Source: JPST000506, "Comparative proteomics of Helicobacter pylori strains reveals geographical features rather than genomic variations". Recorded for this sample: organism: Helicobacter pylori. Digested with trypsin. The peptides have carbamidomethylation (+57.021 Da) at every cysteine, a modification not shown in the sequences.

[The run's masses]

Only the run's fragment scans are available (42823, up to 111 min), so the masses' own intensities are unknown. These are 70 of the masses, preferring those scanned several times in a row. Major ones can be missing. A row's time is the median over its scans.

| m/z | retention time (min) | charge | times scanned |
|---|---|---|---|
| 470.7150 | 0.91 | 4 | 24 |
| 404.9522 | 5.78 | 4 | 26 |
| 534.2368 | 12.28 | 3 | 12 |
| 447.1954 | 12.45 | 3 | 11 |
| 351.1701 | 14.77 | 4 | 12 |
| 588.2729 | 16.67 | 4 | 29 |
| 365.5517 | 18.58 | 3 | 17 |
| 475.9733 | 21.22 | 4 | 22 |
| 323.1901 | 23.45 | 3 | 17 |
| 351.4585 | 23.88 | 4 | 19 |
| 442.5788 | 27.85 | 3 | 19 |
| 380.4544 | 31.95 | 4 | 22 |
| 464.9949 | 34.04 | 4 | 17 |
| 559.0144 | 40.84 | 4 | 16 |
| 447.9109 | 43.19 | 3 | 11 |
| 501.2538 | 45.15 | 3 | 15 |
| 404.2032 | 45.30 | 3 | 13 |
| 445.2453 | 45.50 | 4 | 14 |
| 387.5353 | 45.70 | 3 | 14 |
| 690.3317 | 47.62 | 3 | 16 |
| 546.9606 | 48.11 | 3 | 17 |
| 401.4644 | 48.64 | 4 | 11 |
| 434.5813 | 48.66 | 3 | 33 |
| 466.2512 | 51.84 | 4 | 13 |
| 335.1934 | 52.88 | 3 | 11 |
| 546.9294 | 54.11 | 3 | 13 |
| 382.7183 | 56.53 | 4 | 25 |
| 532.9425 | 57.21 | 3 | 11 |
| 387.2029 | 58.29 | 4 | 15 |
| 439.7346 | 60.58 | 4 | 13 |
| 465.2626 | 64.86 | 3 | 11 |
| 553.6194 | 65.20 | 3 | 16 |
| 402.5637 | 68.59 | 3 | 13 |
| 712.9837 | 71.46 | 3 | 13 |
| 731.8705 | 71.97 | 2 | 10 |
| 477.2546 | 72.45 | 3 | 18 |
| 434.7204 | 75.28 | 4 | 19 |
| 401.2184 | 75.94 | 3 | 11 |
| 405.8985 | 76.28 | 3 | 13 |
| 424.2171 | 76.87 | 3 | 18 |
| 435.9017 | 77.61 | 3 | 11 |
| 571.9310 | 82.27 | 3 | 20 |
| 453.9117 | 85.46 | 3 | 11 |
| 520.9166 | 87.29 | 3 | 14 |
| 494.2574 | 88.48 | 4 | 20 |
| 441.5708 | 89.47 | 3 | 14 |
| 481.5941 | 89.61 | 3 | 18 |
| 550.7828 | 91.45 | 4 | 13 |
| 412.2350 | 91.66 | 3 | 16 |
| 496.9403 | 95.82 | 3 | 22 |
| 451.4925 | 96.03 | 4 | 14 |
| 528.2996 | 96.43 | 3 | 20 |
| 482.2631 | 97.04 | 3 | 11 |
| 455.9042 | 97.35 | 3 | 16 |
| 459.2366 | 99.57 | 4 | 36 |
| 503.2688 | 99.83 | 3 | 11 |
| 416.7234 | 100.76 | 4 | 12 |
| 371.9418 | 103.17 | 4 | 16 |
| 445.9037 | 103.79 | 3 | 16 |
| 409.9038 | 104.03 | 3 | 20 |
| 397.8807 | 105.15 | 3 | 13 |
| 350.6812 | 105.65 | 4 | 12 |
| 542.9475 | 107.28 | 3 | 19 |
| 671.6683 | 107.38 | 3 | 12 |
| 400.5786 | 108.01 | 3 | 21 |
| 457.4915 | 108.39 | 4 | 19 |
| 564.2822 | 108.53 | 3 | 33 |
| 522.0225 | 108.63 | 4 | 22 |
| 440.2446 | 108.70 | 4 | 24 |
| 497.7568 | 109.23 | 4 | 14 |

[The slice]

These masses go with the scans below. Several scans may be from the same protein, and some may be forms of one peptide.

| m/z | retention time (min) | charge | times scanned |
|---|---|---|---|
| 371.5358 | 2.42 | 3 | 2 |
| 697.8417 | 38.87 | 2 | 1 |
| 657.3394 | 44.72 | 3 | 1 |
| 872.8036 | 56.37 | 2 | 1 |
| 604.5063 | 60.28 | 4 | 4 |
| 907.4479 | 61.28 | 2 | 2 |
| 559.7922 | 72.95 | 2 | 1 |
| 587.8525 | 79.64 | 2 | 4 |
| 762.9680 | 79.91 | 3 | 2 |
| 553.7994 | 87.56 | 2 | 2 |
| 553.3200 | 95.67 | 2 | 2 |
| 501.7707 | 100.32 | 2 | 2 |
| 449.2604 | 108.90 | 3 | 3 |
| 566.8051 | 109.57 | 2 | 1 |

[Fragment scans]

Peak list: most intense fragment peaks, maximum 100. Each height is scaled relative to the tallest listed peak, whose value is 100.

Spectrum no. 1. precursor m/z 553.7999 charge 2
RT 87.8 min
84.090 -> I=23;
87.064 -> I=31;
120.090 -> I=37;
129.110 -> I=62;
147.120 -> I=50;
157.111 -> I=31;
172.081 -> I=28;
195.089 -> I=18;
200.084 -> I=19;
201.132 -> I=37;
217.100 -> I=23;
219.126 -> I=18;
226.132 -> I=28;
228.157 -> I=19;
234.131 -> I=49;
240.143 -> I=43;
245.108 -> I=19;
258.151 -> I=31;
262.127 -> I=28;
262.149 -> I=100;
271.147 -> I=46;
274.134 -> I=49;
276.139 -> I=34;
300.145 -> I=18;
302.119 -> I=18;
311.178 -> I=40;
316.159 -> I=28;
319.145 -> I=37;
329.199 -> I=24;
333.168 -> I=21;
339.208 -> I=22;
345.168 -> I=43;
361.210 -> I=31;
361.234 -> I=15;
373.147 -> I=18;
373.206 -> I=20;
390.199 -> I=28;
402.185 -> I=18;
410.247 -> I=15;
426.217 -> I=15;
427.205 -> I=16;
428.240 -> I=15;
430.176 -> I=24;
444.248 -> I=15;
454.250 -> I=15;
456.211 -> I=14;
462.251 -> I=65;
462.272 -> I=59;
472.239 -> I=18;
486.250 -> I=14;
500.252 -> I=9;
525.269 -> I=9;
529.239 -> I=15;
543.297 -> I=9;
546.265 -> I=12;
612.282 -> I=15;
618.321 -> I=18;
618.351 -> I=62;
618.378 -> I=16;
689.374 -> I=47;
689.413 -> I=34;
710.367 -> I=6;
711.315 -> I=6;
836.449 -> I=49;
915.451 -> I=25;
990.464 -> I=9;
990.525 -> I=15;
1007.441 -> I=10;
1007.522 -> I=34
Likeliest peptide: VGNFAGVTVDK (near certain)
Protein: Fe(2+) transporter FeoB (feoB, O25396)
Assigned peaks:
y2-NH3: 245.108
y3: 361.210
y4-H2O: 444.248
y4: 462.251
b6-NH3: 529.239
b6: 546.265
y6: 618.351
y7: 689.374
y8: 836.449
y10: 1007.522

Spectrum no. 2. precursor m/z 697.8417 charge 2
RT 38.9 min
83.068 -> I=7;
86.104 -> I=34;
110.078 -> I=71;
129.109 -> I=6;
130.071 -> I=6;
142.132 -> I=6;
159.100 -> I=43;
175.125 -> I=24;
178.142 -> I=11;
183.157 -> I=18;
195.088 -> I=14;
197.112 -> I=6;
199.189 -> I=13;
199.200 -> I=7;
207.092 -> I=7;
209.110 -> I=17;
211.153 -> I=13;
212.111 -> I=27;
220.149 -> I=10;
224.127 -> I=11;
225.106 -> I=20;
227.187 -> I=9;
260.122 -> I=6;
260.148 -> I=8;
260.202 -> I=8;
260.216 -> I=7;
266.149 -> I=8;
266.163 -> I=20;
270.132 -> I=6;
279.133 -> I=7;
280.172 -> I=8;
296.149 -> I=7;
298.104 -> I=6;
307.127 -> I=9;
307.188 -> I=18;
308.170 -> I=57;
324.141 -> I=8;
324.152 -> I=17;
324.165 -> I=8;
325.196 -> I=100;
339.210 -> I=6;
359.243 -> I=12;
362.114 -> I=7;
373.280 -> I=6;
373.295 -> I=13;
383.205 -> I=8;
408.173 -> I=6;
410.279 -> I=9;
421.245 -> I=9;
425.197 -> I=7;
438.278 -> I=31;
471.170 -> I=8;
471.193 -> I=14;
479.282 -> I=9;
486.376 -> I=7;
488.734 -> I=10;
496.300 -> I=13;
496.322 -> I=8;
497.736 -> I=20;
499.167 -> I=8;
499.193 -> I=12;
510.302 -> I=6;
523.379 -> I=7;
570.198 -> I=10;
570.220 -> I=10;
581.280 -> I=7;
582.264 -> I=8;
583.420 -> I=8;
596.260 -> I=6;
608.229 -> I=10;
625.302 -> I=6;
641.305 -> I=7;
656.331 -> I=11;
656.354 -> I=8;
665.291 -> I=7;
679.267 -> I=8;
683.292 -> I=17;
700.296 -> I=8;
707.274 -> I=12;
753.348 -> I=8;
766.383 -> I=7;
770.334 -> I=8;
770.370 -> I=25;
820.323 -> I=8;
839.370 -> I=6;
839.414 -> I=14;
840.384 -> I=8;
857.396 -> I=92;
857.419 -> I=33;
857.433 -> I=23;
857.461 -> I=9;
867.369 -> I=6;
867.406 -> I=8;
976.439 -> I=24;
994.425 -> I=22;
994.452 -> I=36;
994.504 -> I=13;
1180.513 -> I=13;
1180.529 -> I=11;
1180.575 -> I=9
Likeliest peptide: ITWHSNCHALR (near certain)
Protein: (Fe-S)-binding protein (EC547_03730, A0AB37V004)
Assigned peaks:
y3: 359.243
internal SNC: 362.114
b3-H2O: 383.205
y8-H2O²⁺: 488.734
y4: 496.300
y8²⁺: 497.736
y9-NH3²⁺: 582.264
b5: 625.302
y10²⁺: 641.305
y5: 656.331
y6-NH3: 753.348
y6: 770.370
y7-NH3: 840.384
y7: 857.396
y8-H2O: 976.439
y8: 994.452
y9: 1180.529

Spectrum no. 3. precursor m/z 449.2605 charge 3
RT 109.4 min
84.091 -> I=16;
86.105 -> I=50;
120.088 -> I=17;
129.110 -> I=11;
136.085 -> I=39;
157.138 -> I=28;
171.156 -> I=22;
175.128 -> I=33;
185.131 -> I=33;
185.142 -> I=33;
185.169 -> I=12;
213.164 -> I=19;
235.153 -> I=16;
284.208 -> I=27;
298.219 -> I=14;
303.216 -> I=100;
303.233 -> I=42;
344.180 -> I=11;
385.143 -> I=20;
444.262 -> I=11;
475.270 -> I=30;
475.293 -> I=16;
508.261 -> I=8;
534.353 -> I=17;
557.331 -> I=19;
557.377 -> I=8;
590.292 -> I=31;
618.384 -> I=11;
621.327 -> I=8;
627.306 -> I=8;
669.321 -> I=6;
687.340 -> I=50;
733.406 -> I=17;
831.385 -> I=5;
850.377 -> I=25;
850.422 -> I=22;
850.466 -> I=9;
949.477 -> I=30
Likeliest peptide: IALVVYPDGDKR (near certain)
Protein: Large ribosomal subunit protein uL2 (rplB, P56030)
Assigned peaks:
a2: 157.138
b2: 185.131
b3: 298.219
y2: 303.216
y6²⁺: 344.180
y4: 475.270
internal LVVY: 475.293
y5: 590.292
y6-H2O: 669.321
y6: 687.340
y7: 850.422
y8: 949.477

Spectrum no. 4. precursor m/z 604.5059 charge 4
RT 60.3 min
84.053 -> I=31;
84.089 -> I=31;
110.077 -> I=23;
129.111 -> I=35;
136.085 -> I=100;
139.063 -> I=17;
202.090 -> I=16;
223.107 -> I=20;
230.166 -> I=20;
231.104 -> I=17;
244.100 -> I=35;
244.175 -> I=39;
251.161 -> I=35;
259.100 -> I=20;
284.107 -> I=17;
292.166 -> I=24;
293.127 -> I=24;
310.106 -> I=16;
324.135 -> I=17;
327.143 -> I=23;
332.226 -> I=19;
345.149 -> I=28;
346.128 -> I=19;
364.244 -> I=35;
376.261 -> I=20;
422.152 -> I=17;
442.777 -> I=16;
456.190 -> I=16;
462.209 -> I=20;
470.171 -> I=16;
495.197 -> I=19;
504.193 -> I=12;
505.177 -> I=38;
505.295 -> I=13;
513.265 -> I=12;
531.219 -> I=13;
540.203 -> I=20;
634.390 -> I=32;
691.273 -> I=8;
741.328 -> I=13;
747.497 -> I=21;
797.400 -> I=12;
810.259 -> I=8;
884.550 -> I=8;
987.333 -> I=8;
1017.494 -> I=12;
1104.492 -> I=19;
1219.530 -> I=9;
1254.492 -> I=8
Likeliest peptide: DQTCCGQPSYNSGYYEETKK (very likely)
Protein: (Fe-S)-binding protein (EC547_03730, A0AB37V004)
Assigned peaks:
y3: 376.261
b4: 505.177
y4: 505.295
y6: 797.400
y8: 1017.494

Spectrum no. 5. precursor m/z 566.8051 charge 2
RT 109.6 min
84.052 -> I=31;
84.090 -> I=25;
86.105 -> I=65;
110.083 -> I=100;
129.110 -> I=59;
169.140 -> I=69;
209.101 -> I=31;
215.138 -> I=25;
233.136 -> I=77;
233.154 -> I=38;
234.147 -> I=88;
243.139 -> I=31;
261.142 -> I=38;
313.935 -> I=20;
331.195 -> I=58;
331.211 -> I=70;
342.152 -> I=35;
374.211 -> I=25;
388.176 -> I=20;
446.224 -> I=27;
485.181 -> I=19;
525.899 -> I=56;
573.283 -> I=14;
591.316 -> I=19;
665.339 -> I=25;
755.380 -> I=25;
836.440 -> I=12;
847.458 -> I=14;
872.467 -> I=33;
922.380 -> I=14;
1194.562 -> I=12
Likeliest peptide: M[Oxidation]ILEAIDPSK (near certain)
Protein: Bifunctional protein FolD (folD, A0A7K1P0P8)
Assigned peaks:
a2: 233.136
y2: 234.147
y3: 331.195
b3: 374.211
y4: 446.224
y8: 872.467

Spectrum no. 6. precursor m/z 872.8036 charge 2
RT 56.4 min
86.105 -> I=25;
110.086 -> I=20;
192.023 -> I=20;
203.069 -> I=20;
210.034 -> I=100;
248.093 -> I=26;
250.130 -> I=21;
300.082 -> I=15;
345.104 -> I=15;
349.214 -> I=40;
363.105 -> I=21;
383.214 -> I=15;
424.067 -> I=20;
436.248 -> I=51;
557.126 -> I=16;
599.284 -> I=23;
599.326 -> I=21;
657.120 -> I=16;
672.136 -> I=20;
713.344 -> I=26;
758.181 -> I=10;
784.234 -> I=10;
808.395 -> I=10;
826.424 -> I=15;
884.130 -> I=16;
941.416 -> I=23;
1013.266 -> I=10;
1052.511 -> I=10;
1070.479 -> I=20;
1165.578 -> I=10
Likeliest peptide: unassigned

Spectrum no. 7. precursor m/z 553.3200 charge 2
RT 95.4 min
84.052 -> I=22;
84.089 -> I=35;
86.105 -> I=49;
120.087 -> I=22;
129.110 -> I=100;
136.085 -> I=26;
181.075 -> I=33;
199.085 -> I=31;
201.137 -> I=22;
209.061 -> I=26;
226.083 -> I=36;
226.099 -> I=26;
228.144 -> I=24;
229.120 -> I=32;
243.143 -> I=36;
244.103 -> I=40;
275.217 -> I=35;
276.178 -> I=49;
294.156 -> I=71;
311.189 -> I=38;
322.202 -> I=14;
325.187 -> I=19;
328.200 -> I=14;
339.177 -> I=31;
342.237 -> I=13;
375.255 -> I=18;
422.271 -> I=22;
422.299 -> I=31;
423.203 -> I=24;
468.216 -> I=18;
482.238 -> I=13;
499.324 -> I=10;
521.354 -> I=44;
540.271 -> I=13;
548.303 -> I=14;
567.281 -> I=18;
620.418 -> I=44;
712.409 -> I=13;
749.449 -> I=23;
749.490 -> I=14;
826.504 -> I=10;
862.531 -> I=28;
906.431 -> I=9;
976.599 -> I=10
Likeliest peptide: ENLEVVFKK (near certain)
Protein: (Fe-S)-binding protein (EC547_03730, A0AB37V004)
Assigned peaks:
b2-H2O: 226.083
y3: 422.271
b4-H2O: 468.216
y4: 521.354
b5-H2O: 567.281
y5: 620.418
y6: 749.449
y7: 862.531
y8: 976.599

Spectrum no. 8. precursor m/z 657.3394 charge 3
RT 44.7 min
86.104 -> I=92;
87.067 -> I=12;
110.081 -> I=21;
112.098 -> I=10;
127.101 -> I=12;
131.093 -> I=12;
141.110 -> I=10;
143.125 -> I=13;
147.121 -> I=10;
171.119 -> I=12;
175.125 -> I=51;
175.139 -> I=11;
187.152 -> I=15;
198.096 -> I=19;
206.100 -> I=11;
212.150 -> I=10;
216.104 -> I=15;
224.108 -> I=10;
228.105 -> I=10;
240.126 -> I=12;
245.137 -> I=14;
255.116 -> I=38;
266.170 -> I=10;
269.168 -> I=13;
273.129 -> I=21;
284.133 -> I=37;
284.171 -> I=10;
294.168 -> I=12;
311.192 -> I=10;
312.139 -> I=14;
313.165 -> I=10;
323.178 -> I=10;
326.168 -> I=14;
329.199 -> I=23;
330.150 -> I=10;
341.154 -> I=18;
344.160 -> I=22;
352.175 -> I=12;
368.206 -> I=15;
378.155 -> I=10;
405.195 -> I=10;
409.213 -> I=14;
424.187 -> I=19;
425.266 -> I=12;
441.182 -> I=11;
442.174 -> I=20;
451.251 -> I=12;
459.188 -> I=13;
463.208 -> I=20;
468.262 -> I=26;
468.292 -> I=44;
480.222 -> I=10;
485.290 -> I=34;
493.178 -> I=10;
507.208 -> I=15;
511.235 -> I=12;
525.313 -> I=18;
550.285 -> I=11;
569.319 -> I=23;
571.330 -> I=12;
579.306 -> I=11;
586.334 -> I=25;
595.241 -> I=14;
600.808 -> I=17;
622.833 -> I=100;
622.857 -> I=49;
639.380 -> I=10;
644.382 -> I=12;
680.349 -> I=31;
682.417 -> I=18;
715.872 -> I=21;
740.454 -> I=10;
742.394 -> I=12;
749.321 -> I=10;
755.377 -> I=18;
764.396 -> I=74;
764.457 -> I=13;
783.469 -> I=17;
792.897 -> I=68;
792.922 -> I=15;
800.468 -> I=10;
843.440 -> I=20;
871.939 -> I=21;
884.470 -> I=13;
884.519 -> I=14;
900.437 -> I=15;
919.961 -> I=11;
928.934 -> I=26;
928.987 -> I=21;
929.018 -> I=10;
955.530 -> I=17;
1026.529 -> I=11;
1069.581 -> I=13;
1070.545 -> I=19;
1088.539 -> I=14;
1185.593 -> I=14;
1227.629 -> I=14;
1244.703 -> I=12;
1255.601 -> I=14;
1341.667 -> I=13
Likeliest peptide: IGGGTGPADGTNATTITPGRR (near certain)
Protein: Urease subunit beta (ureB, P69996)
Assigned peaks:
y4-NH3: 468.262
y4: 485.290
y5-NH3: 569.319
y5: 586.334
y12²⁺: 622.833
y13²⁺: 680.349
y14²⁺: 715.872
y15-H2O²⁺: 755.377
y15²⁺: 764.396
y16²⁺: 792.897
y7: 800.468
y17²⁺: 843.440
y18²⁺: 871.939
y19²⁺: 900.437
y20-H2O²⁺: 919.961
y9-NH3: 955.530
y10-NH3: 1069.581
y12-NH3: 1227.629
y13-H2O: 1341.667

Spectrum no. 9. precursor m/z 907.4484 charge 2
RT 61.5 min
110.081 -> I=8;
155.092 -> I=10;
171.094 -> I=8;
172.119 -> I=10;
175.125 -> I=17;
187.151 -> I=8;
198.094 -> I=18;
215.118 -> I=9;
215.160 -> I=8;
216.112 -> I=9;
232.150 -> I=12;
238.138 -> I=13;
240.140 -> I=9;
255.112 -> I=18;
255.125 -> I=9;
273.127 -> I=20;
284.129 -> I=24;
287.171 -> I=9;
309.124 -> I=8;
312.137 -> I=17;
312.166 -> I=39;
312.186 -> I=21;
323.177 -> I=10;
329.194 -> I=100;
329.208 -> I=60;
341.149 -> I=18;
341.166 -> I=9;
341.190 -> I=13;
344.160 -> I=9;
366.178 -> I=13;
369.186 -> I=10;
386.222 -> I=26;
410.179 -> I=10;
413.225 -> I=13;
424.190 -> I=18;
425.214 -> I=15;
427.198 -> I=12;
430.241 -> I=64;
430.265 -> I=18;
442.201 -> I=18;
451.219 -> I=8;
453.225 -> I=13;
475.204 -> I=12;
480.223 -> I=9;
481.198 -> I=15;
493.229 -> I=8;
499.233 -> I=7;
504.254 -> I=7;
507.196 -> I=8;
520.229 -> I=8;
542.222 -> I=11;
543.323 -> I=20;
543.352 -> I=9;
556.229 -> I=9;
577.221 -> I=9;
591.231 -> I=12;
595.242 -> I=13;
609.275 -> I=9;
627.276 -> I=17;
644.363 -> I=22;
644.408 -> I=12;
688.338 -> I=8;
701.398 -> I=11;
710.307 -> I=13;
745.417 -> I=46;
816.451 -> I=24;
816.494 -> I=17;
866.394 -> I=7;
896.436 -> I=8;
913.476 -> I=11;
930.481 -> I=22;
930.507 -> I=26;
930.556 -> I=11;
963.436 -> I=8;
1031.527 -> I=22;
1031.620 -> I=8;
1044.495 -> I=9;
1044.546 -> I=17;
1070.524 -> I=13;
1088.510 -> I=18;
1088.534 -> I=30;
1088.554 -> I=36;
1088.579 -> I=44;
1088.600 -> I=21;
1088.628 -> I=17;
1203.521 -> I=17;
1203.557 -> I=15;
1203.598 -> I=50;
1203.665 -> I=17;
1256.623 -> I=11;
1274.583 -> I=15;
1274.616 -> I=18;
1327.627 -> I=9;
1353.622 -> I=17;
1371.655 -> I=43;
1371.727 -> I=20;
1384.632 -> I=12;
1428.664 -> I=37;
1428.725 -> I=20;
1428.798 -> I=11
Likeliest peptide: IGGGTGPADGTNATTITPGR (near certain)
Protein: Urease subunit beta (ureB, P69996)
Assigned peaks:
y2-NH3: 215.118
y3-NH3: 312.166
y3: 329.194
b6-H2O: 425.214
y4: 430.241
y5: 543.323
y6: 644.363
y7: 745.417
y8: 816.451
b11-H2O: 866.394
y9-NH3: 913.476
y9: 930.507
y11: 1088.579
y12: 1203.598
y13-H2O: 1256.623
y13: 1274.616
y15: 1428.725

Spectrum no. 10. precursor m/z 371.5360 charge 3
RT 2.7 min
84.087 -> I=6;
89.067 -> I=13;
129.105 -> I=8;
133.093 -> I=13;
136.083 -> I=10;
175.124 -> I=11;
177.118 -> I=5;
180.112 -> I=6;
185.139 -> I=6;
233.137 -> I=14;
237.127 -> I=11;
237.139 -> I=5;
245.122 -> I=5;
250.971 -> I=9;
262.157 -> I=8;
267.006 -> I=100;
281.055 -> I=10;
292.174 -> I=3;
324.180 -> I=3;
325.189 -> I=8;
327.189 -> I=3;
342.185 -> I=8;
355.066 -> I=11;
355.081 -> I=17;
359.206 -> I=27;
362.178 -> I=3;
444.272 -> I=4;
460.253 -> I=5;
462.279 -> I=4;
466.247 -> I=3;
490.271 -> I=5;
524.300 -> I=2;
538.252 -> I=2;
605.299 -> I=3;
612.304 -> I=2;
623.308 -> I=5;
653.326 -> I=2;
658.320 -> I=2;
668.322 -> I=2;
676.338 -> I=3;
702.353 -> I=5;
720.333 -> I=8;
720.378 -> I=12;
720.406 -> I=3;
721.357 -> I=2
Likeliest peptide: TYKPYTPSR (near certain)
Protein: Large ribosomal subunit protein uL2 (rplB, P56030)
Assigned peaks:
a2: 237.127
y2-NH3: 245.122
y3: 359.206
y4: 460.253
b4: 490.271
y5-H2O: 605.299
y5: 623.308
b5: 653.326
y6-H2O: 702.353
y6: 720.378

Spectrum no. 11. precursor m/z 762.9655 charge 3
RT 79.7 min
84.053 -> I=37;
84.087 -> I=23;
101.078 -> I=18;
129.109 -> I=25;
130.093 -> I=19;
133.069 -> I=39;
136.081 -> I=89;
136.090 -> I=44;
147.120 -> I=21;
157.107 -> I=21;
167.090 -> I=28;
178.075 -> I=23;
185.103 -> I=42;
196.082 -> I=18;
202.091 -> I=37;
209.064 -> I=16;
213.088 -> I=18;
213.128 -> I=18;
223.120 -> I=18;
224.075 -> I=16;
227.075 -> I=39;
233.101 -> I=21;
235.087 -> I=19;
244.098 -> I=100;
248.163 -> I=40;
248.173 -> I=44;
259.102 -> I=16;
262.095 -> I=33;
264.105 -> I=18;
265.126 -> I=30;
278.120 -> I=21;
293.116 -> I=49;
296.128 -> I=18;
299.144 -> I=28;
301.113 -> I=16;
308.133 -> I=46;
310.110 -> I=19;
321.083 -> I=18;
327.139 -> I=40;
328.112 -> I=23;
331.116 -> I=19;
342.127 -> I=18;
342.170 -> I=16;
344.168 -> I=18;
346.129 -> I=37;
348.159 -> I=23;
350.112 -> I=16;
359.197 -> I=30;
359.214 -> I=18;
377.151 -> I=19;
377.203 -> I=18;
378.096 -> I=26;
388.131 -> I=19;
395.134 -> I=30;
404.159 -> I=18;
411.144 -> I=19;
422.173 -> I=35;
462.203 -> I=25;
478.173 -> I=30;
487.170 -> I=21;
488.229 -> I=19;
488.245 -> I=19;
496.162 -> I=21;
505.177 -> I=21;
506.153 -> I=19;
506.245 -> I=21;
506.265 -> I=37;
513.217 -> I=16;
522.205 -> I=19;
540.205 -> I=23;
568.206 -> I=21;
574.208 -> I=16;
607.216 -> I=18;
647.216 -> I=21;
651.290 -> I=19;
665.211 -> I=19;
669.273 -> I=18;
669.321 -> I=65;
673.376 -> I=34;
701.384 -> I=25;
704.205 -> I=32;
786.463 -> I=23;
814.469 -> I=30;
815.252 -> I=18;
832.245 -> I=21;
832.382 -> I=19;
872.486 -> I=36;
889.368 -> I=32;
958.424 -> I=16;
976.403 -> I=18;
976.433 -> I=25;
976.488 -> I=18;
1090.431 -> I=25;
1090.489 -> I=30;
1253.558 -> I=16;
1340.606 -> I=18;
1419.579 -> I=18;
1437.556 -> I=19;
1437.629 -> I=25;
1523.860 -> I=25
Likeliest peptide: DQTCCGQPSYNSGYYEETK (near certain)
Protein: (Fe-S)-binding protein (EC547_03730, A0AB37V004)
Assigned peaks:
b2: 244.098
y2: 248.163
b3-H2O: 327.139
b3-NH3: 328.112
y3-H2O: 359.197
y3: 377.203
b4-H2O: 487.170
y4-H2O: 488.245
b4: 505.177
y4: 506.245
b5: 665.211
y5: 669.321
b6-H2O: 704.205
y6: 832.382
y8-H2O: 958.424
y8: 976.433
y9: 1090.489
y10: 1253.558
b13-H2O: 1437.556
y12: 1437.629

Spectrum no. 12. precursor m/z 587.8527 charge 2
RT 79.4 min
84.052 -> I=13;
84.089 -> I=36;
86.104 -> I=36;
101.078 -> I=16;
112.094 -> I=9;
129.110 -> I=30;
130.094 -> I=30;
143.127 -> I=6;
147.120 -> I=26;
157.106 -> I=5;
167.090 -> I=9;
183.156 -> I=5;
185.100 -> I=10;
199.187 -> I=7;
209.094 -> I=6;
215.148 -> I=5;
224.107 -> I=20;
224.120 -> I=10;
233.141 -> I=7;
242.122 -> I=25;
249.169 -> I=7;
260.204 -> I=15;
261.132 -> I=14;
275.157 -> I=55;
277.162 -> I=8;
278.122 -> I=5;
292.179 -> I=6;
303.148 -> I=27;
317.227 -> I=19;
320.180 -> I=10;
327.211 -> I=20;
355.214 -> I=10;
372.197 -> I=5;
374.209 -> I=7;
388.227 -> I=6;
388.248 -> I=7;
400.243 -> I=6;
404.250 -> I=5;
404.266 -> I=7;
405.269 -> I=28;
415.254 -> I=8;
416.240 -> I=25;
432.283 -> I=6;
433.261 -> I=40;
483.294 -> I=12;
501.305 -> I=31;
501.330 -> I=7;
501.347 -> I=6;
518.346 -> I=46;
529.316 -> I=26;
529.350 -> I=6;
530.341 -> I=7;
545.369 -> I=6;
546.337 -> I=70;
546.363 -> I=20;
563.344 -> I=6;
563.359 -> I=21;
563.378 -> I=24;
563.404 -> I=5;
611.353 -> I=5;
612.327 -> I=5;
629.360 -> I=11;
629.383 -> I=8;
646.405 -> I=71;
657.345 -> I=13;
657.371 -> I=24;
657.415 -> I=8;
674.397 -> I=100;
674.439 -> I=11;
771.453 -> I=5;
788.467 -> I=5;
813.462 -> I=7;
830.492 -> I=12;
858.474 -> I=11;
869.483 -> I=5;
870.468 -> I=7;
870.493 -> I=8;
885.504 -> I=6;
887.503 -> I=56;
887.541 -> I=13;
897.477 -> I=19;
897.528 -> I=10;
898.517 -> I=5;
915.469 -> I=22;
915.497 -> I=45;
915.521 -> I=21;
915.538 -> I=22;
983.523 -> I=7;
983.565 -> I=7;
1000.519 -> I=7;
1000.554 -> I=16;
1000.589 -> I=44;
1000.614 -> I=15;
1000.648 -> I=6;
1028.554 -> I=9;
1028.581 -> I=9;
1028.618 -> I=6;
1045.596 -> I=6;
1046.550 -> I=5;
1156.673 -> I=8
Likeliest peptide: RYILQPSGLK (near certain)
Protein: Large ribosomal subunit protein uL2 (rplB, P56030)
Assigned peaks:
a2: 292.179
b2-NH3: 303.148
y4: 404.250
a3: 405.269
b3: 433.261
y5-H2O: 483.294
y5: 501.305
a4: 518.346
b4-NH3: 529.316
b4: 546.337
y6-H2O: 611.353
y6-NH3: 612.327
y6: 629.360
a5: 646.405
b5-NH3: 657.371
b5: 674.397
b6: 771.453
b7: 858.474
a8: 887.503
b8-H2O: 897.477
b8: 915.497
y9-H2O: 1000.589
b9: 1028.581

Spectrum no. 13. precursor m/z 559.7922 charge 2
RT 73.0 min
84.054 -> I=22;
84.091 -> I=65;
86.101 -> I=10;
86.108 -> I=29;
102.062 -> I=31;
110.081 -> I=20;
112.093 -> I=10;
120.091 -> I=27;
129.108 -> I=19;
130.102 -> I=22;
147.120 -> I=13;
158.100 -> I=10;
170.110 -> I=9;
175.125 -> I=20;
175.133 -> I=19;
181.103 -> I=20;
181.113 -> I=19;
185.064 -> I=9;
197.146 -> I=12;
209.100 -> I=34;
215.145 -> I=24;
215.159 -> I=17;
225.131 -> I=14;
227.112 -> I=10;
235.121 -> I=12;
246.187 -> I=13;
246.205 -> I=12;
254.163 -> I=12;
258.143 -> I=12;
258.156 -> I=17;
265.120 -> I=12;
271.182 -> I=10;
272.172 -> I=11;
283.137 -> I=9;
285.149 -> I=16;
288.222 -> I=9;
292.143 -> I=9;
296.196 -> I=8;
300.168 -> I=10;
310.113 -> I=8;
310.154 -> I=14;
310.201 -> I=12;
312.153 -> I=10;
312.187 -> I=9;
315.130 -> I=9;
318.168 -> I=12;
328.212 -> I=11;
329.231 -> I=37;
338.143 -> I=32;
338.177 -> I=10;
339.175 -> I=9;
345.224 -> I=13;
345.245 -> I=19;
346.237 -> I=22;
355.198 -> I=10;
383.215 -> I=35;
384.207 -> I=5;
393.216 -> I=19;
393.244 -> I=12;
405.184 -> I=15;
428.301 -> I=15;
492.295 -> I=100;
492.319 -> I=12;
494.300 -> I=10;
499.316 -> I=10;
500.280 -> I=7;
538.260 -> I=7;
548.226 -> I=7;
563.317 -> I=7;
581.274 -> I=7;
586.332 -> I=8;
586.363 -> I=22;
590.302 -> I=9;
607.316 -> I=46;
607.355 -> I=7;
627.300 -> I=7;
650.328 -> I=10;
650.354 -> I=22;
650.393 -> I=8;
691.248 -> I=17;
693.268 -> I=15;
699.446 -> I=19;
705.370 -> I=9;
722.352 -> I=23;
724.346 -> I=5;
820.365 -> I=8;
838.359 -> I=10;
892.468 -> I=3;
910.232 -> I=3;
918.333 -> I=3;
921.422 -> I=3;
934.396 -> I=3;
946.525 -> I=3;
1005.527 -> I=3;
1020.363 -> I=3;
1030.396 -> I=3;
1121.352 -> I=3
Likeliest peptide: EPEISAVM[Oxidation]VK (very likely)
Protein: (Fe-S)-binding protein (EC547_03730, A0AB37V004)
Assigned peaks:
y3: 393.216
y4: 492.295
b5-H2O: 538.260
y5: 563.317
b6: 627.300
y6: 650.354
y8: 892.468

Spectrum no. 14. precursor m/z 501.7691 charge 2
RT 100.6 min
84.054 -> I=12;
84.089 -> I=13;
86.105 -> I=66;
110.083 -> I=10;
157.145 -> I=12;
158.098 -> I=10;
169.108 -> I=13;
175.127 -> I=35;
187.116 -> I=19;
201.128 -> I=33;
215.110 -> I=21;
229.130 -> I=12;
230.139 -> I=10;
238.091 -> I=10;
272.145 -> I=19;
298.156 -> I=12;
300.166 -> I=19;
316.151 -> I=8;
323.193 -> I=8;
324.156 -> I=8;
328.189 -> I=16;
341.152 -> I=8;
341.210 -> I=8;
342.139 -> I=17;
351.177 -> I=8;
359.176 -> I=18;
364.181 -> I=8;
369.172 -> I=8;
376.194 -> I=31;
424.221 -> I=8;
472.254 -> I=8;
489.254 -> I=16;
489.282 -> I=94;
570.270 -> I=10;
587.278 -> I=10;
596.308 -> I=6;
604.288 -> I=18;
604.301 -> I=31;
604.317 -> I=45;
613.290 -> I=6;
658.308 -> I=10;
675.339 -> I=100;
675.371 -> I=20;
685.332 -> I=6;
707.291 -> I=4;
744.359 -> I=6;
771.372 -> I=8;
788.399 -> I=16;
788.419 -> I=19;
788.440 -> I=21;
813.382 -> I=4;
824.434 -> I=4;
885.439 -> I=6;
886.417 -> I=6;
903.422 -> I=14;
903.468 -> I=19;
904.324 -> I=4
Likeliest peptide: VDIADLSNR (near certain)
Protein: NYN domain-containing protein (BB406_01650, A0A0B2ENM6)
Assigned peaks:
internal DLS: 316.151
b3: 328.189
y3: 376.194
y4-NH3: 472.254
y4: 489.282
y5-NH3: 587.278
y5: 604.301
y6-NH3: 658.308
y6: 675.339
y7: 788.419
y8-H2O: 885.439
y8-NH3: 886.417
y8: 903.468

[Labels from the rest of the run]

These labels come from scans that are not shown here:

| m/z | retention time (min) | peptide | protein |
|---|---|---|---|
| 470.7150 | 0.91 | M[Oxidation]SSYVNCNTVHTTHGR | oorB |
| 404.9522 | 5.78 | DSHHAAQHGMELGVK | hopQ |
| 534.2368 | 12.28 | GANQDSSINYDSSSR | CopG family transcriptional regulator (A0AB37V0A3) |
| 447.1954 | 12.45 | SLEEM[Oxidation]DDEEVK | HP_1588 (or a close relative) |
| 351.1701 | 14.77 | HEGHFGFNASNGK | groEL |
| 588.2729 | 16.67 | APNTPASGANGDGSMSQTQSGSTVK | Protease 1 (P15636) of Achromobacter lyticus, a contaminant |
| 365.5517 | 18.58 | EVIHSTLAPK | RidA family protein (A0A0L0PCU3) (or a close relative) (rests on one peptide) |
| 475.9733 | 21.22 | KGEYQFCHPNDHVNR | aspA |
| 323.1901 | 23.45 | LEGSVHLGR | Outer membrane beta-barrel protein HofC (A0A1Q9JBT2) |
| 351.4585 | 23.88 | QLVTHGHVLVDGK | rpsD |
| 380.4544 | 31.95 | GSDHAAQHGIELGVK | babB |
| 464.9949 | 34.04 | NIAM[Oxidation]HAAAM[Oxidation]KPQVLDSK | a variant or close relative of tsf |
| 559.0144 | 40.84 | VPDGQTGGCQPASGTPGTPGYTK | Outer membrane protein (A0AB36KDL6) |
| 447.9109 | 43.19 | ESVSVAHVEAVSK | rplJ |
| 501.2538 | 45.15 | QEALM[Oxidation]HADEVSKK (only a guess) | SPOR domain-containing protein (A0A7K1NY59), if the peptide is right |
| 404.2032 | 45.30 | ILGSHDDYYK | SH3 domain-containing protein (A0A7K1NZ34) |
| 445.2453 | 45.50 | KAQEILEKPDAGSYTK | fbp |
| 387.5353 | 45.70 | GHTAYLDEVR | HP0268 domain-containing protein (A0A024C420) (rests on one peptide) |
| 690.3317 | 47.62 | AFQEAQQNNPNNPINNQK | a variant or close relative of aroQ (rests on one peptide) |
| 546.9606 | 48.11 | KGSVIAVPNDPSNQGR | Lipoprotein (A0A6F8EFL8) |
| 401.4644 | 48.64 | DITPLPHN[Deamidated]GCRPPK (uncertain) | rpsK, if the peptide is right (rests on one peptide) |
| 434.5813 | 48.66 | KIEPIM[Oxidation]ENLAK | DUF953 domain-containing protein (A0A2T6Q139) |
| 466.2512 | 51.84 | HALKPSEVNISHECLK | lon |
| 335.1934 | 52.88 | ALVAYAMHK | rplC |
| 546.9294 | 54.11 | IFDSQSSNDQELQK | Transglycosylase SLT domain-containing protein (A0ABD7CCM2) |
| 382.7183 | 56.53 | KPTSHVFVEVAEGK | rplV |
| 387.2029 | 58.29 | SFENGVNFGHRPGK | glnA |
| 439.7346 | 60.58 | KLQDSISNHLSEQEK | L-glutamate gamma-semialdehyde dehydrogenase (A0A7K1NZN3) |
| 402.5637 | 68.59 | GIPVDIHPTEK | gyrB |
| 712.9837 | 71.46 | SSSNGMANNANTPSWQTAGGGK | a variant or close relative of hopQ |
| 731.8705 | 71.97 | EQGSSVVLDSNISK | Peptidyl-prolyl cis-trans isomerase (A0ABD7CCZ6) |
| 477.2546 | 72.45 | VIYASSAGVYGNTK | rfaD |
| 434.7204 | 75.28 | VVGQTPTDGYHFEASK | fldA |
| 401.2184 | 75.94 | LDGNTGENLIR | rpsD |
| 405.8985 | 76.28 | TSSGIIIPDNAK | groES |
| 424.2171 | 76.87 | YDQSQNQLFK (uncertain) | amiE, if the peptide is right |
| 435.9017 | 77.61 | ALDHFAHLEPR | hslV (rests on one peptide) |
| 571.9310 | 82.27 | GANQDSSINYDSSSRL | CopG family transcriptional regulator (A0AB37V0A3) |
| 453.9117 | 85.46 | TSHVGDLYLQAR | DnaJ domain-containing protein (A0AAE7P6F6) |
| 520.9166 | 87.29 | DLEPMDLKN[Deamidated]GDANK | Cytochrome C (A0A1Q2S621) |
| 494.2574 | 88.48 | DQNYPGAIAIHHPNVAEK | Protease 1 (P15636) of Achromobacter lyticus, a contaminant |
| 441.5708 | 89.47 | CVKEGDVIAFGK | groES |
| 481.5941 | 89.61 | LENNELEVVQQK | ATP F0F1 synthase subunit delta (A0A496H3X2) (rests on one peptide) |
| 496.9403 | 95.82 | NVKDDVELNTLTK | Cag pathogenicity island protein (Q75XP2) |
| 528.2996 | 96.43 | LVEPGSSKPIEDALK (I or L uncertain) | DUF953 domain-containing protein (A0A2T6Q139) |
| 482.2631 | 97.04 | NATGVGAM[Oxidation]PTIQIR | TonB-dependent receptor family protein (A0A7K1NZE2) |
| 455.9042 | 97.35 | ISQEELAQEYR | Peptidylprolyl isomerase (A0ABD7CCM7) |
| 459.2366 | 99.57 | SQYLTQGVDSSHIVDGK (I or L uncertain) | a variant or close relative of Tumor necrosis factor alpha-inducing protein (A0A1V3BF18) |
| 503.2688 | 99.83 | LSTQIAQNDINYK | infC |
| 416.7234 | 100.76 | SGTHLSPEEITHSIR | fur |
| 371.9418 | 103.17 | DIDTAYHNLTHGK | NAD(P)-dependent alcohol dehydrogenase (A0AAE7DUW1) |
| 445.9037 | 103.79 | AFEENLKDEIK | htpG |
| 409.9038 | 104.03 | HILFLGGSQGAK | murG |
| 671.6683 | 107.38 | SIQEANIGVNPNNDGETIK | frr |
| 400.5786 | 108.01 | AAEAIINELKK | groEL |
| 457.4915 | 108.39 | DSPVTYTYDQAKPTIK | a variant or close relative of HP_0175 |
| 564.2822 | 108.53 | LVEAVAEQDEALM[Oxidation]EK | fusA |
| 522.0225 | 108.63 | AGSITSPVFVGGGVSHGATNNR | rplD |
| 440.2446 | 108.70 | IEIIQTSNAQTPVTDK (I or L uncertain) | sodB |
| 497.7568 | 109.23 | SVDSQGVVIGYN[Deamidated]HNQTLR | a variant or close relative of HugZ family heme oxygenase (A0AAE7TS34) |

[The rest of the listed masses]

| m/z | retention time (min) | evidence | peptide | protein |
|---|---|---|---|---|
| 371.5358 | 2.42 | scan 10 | TYKPYTPSR | rplB |
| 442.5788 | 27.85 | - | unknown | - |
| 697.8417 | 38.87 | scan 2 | ITWHSNCHALR | (Fe-S)-binding protein (A0AB37V004) |
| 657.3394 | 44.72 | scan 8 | IGGGTGPADGTNATTITPGRR | ureB |
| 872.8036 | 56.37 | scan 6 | unknown | - |
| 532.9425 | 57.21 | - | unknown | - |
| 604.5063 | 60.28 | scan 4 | DQTCCGQPSYNSGYYEETKK | (Fe-S)-binding protein (A0AB37V004) |
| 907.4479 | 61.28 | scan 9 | IGGGTGPADGTNATTITPGR | ureB |
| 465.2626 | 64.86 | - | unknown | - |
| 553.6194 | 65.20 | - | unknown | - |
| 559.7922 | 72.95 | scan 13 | EPEISAVM[Oxidation]VK | (Fe-S)-binding protein (A0AB37V004) |
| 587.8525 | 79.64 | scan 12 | RYILQPSGLK | rplB |
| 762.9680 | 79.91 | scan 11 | DQTCCGQPSYNSGYYEETK | (Fe-S)-binding protein (A0AB37V004) |
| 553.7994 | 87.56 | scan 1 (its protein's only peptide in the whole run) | VGNFAGVTVDK | feoB (rests on one peptide) |
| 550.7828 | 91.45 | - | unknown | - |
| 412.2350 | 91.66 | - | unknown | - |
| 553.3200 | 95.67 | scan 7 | ENLEVVFKK | (Fe-S)-binding protein (A0AB37V004) |
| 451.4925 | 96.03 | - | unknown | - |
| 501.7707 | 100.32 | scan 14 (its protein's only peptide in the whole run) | VDIADLSNR | NYN domain-containing protein (A0A0B2ENM6) (rests on one peptide) |
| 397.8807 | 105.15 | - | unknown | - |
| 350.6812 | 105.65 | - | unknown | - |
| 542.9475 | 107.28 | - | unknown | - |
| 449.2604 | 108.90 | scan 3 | IALVVYPDGDKR | rplB |
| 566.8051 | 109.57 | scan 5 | M[Oxidation]ILEAIDPSK | folD |

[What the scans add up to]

- Scans 2, 4, 7, 11 and 13: 5 peptides of (Fe-S)-binding protein (EC547_03730, A0AB37V004). These scans cover residues 29-57, 132-142 and 182-191 of its 242 residues.
- Scans 3, 10 and 12: 3 peptides of Large ribosomal subunit protein uL2 (rplB, P56030). These scans cover residues 5-13 and 91-111 of its 276 residues.
- Scans 8 and 9: 2 peptides of Urease subunit beta (ureB, P69996). These scans cover residues 157-177 of its 569 residues.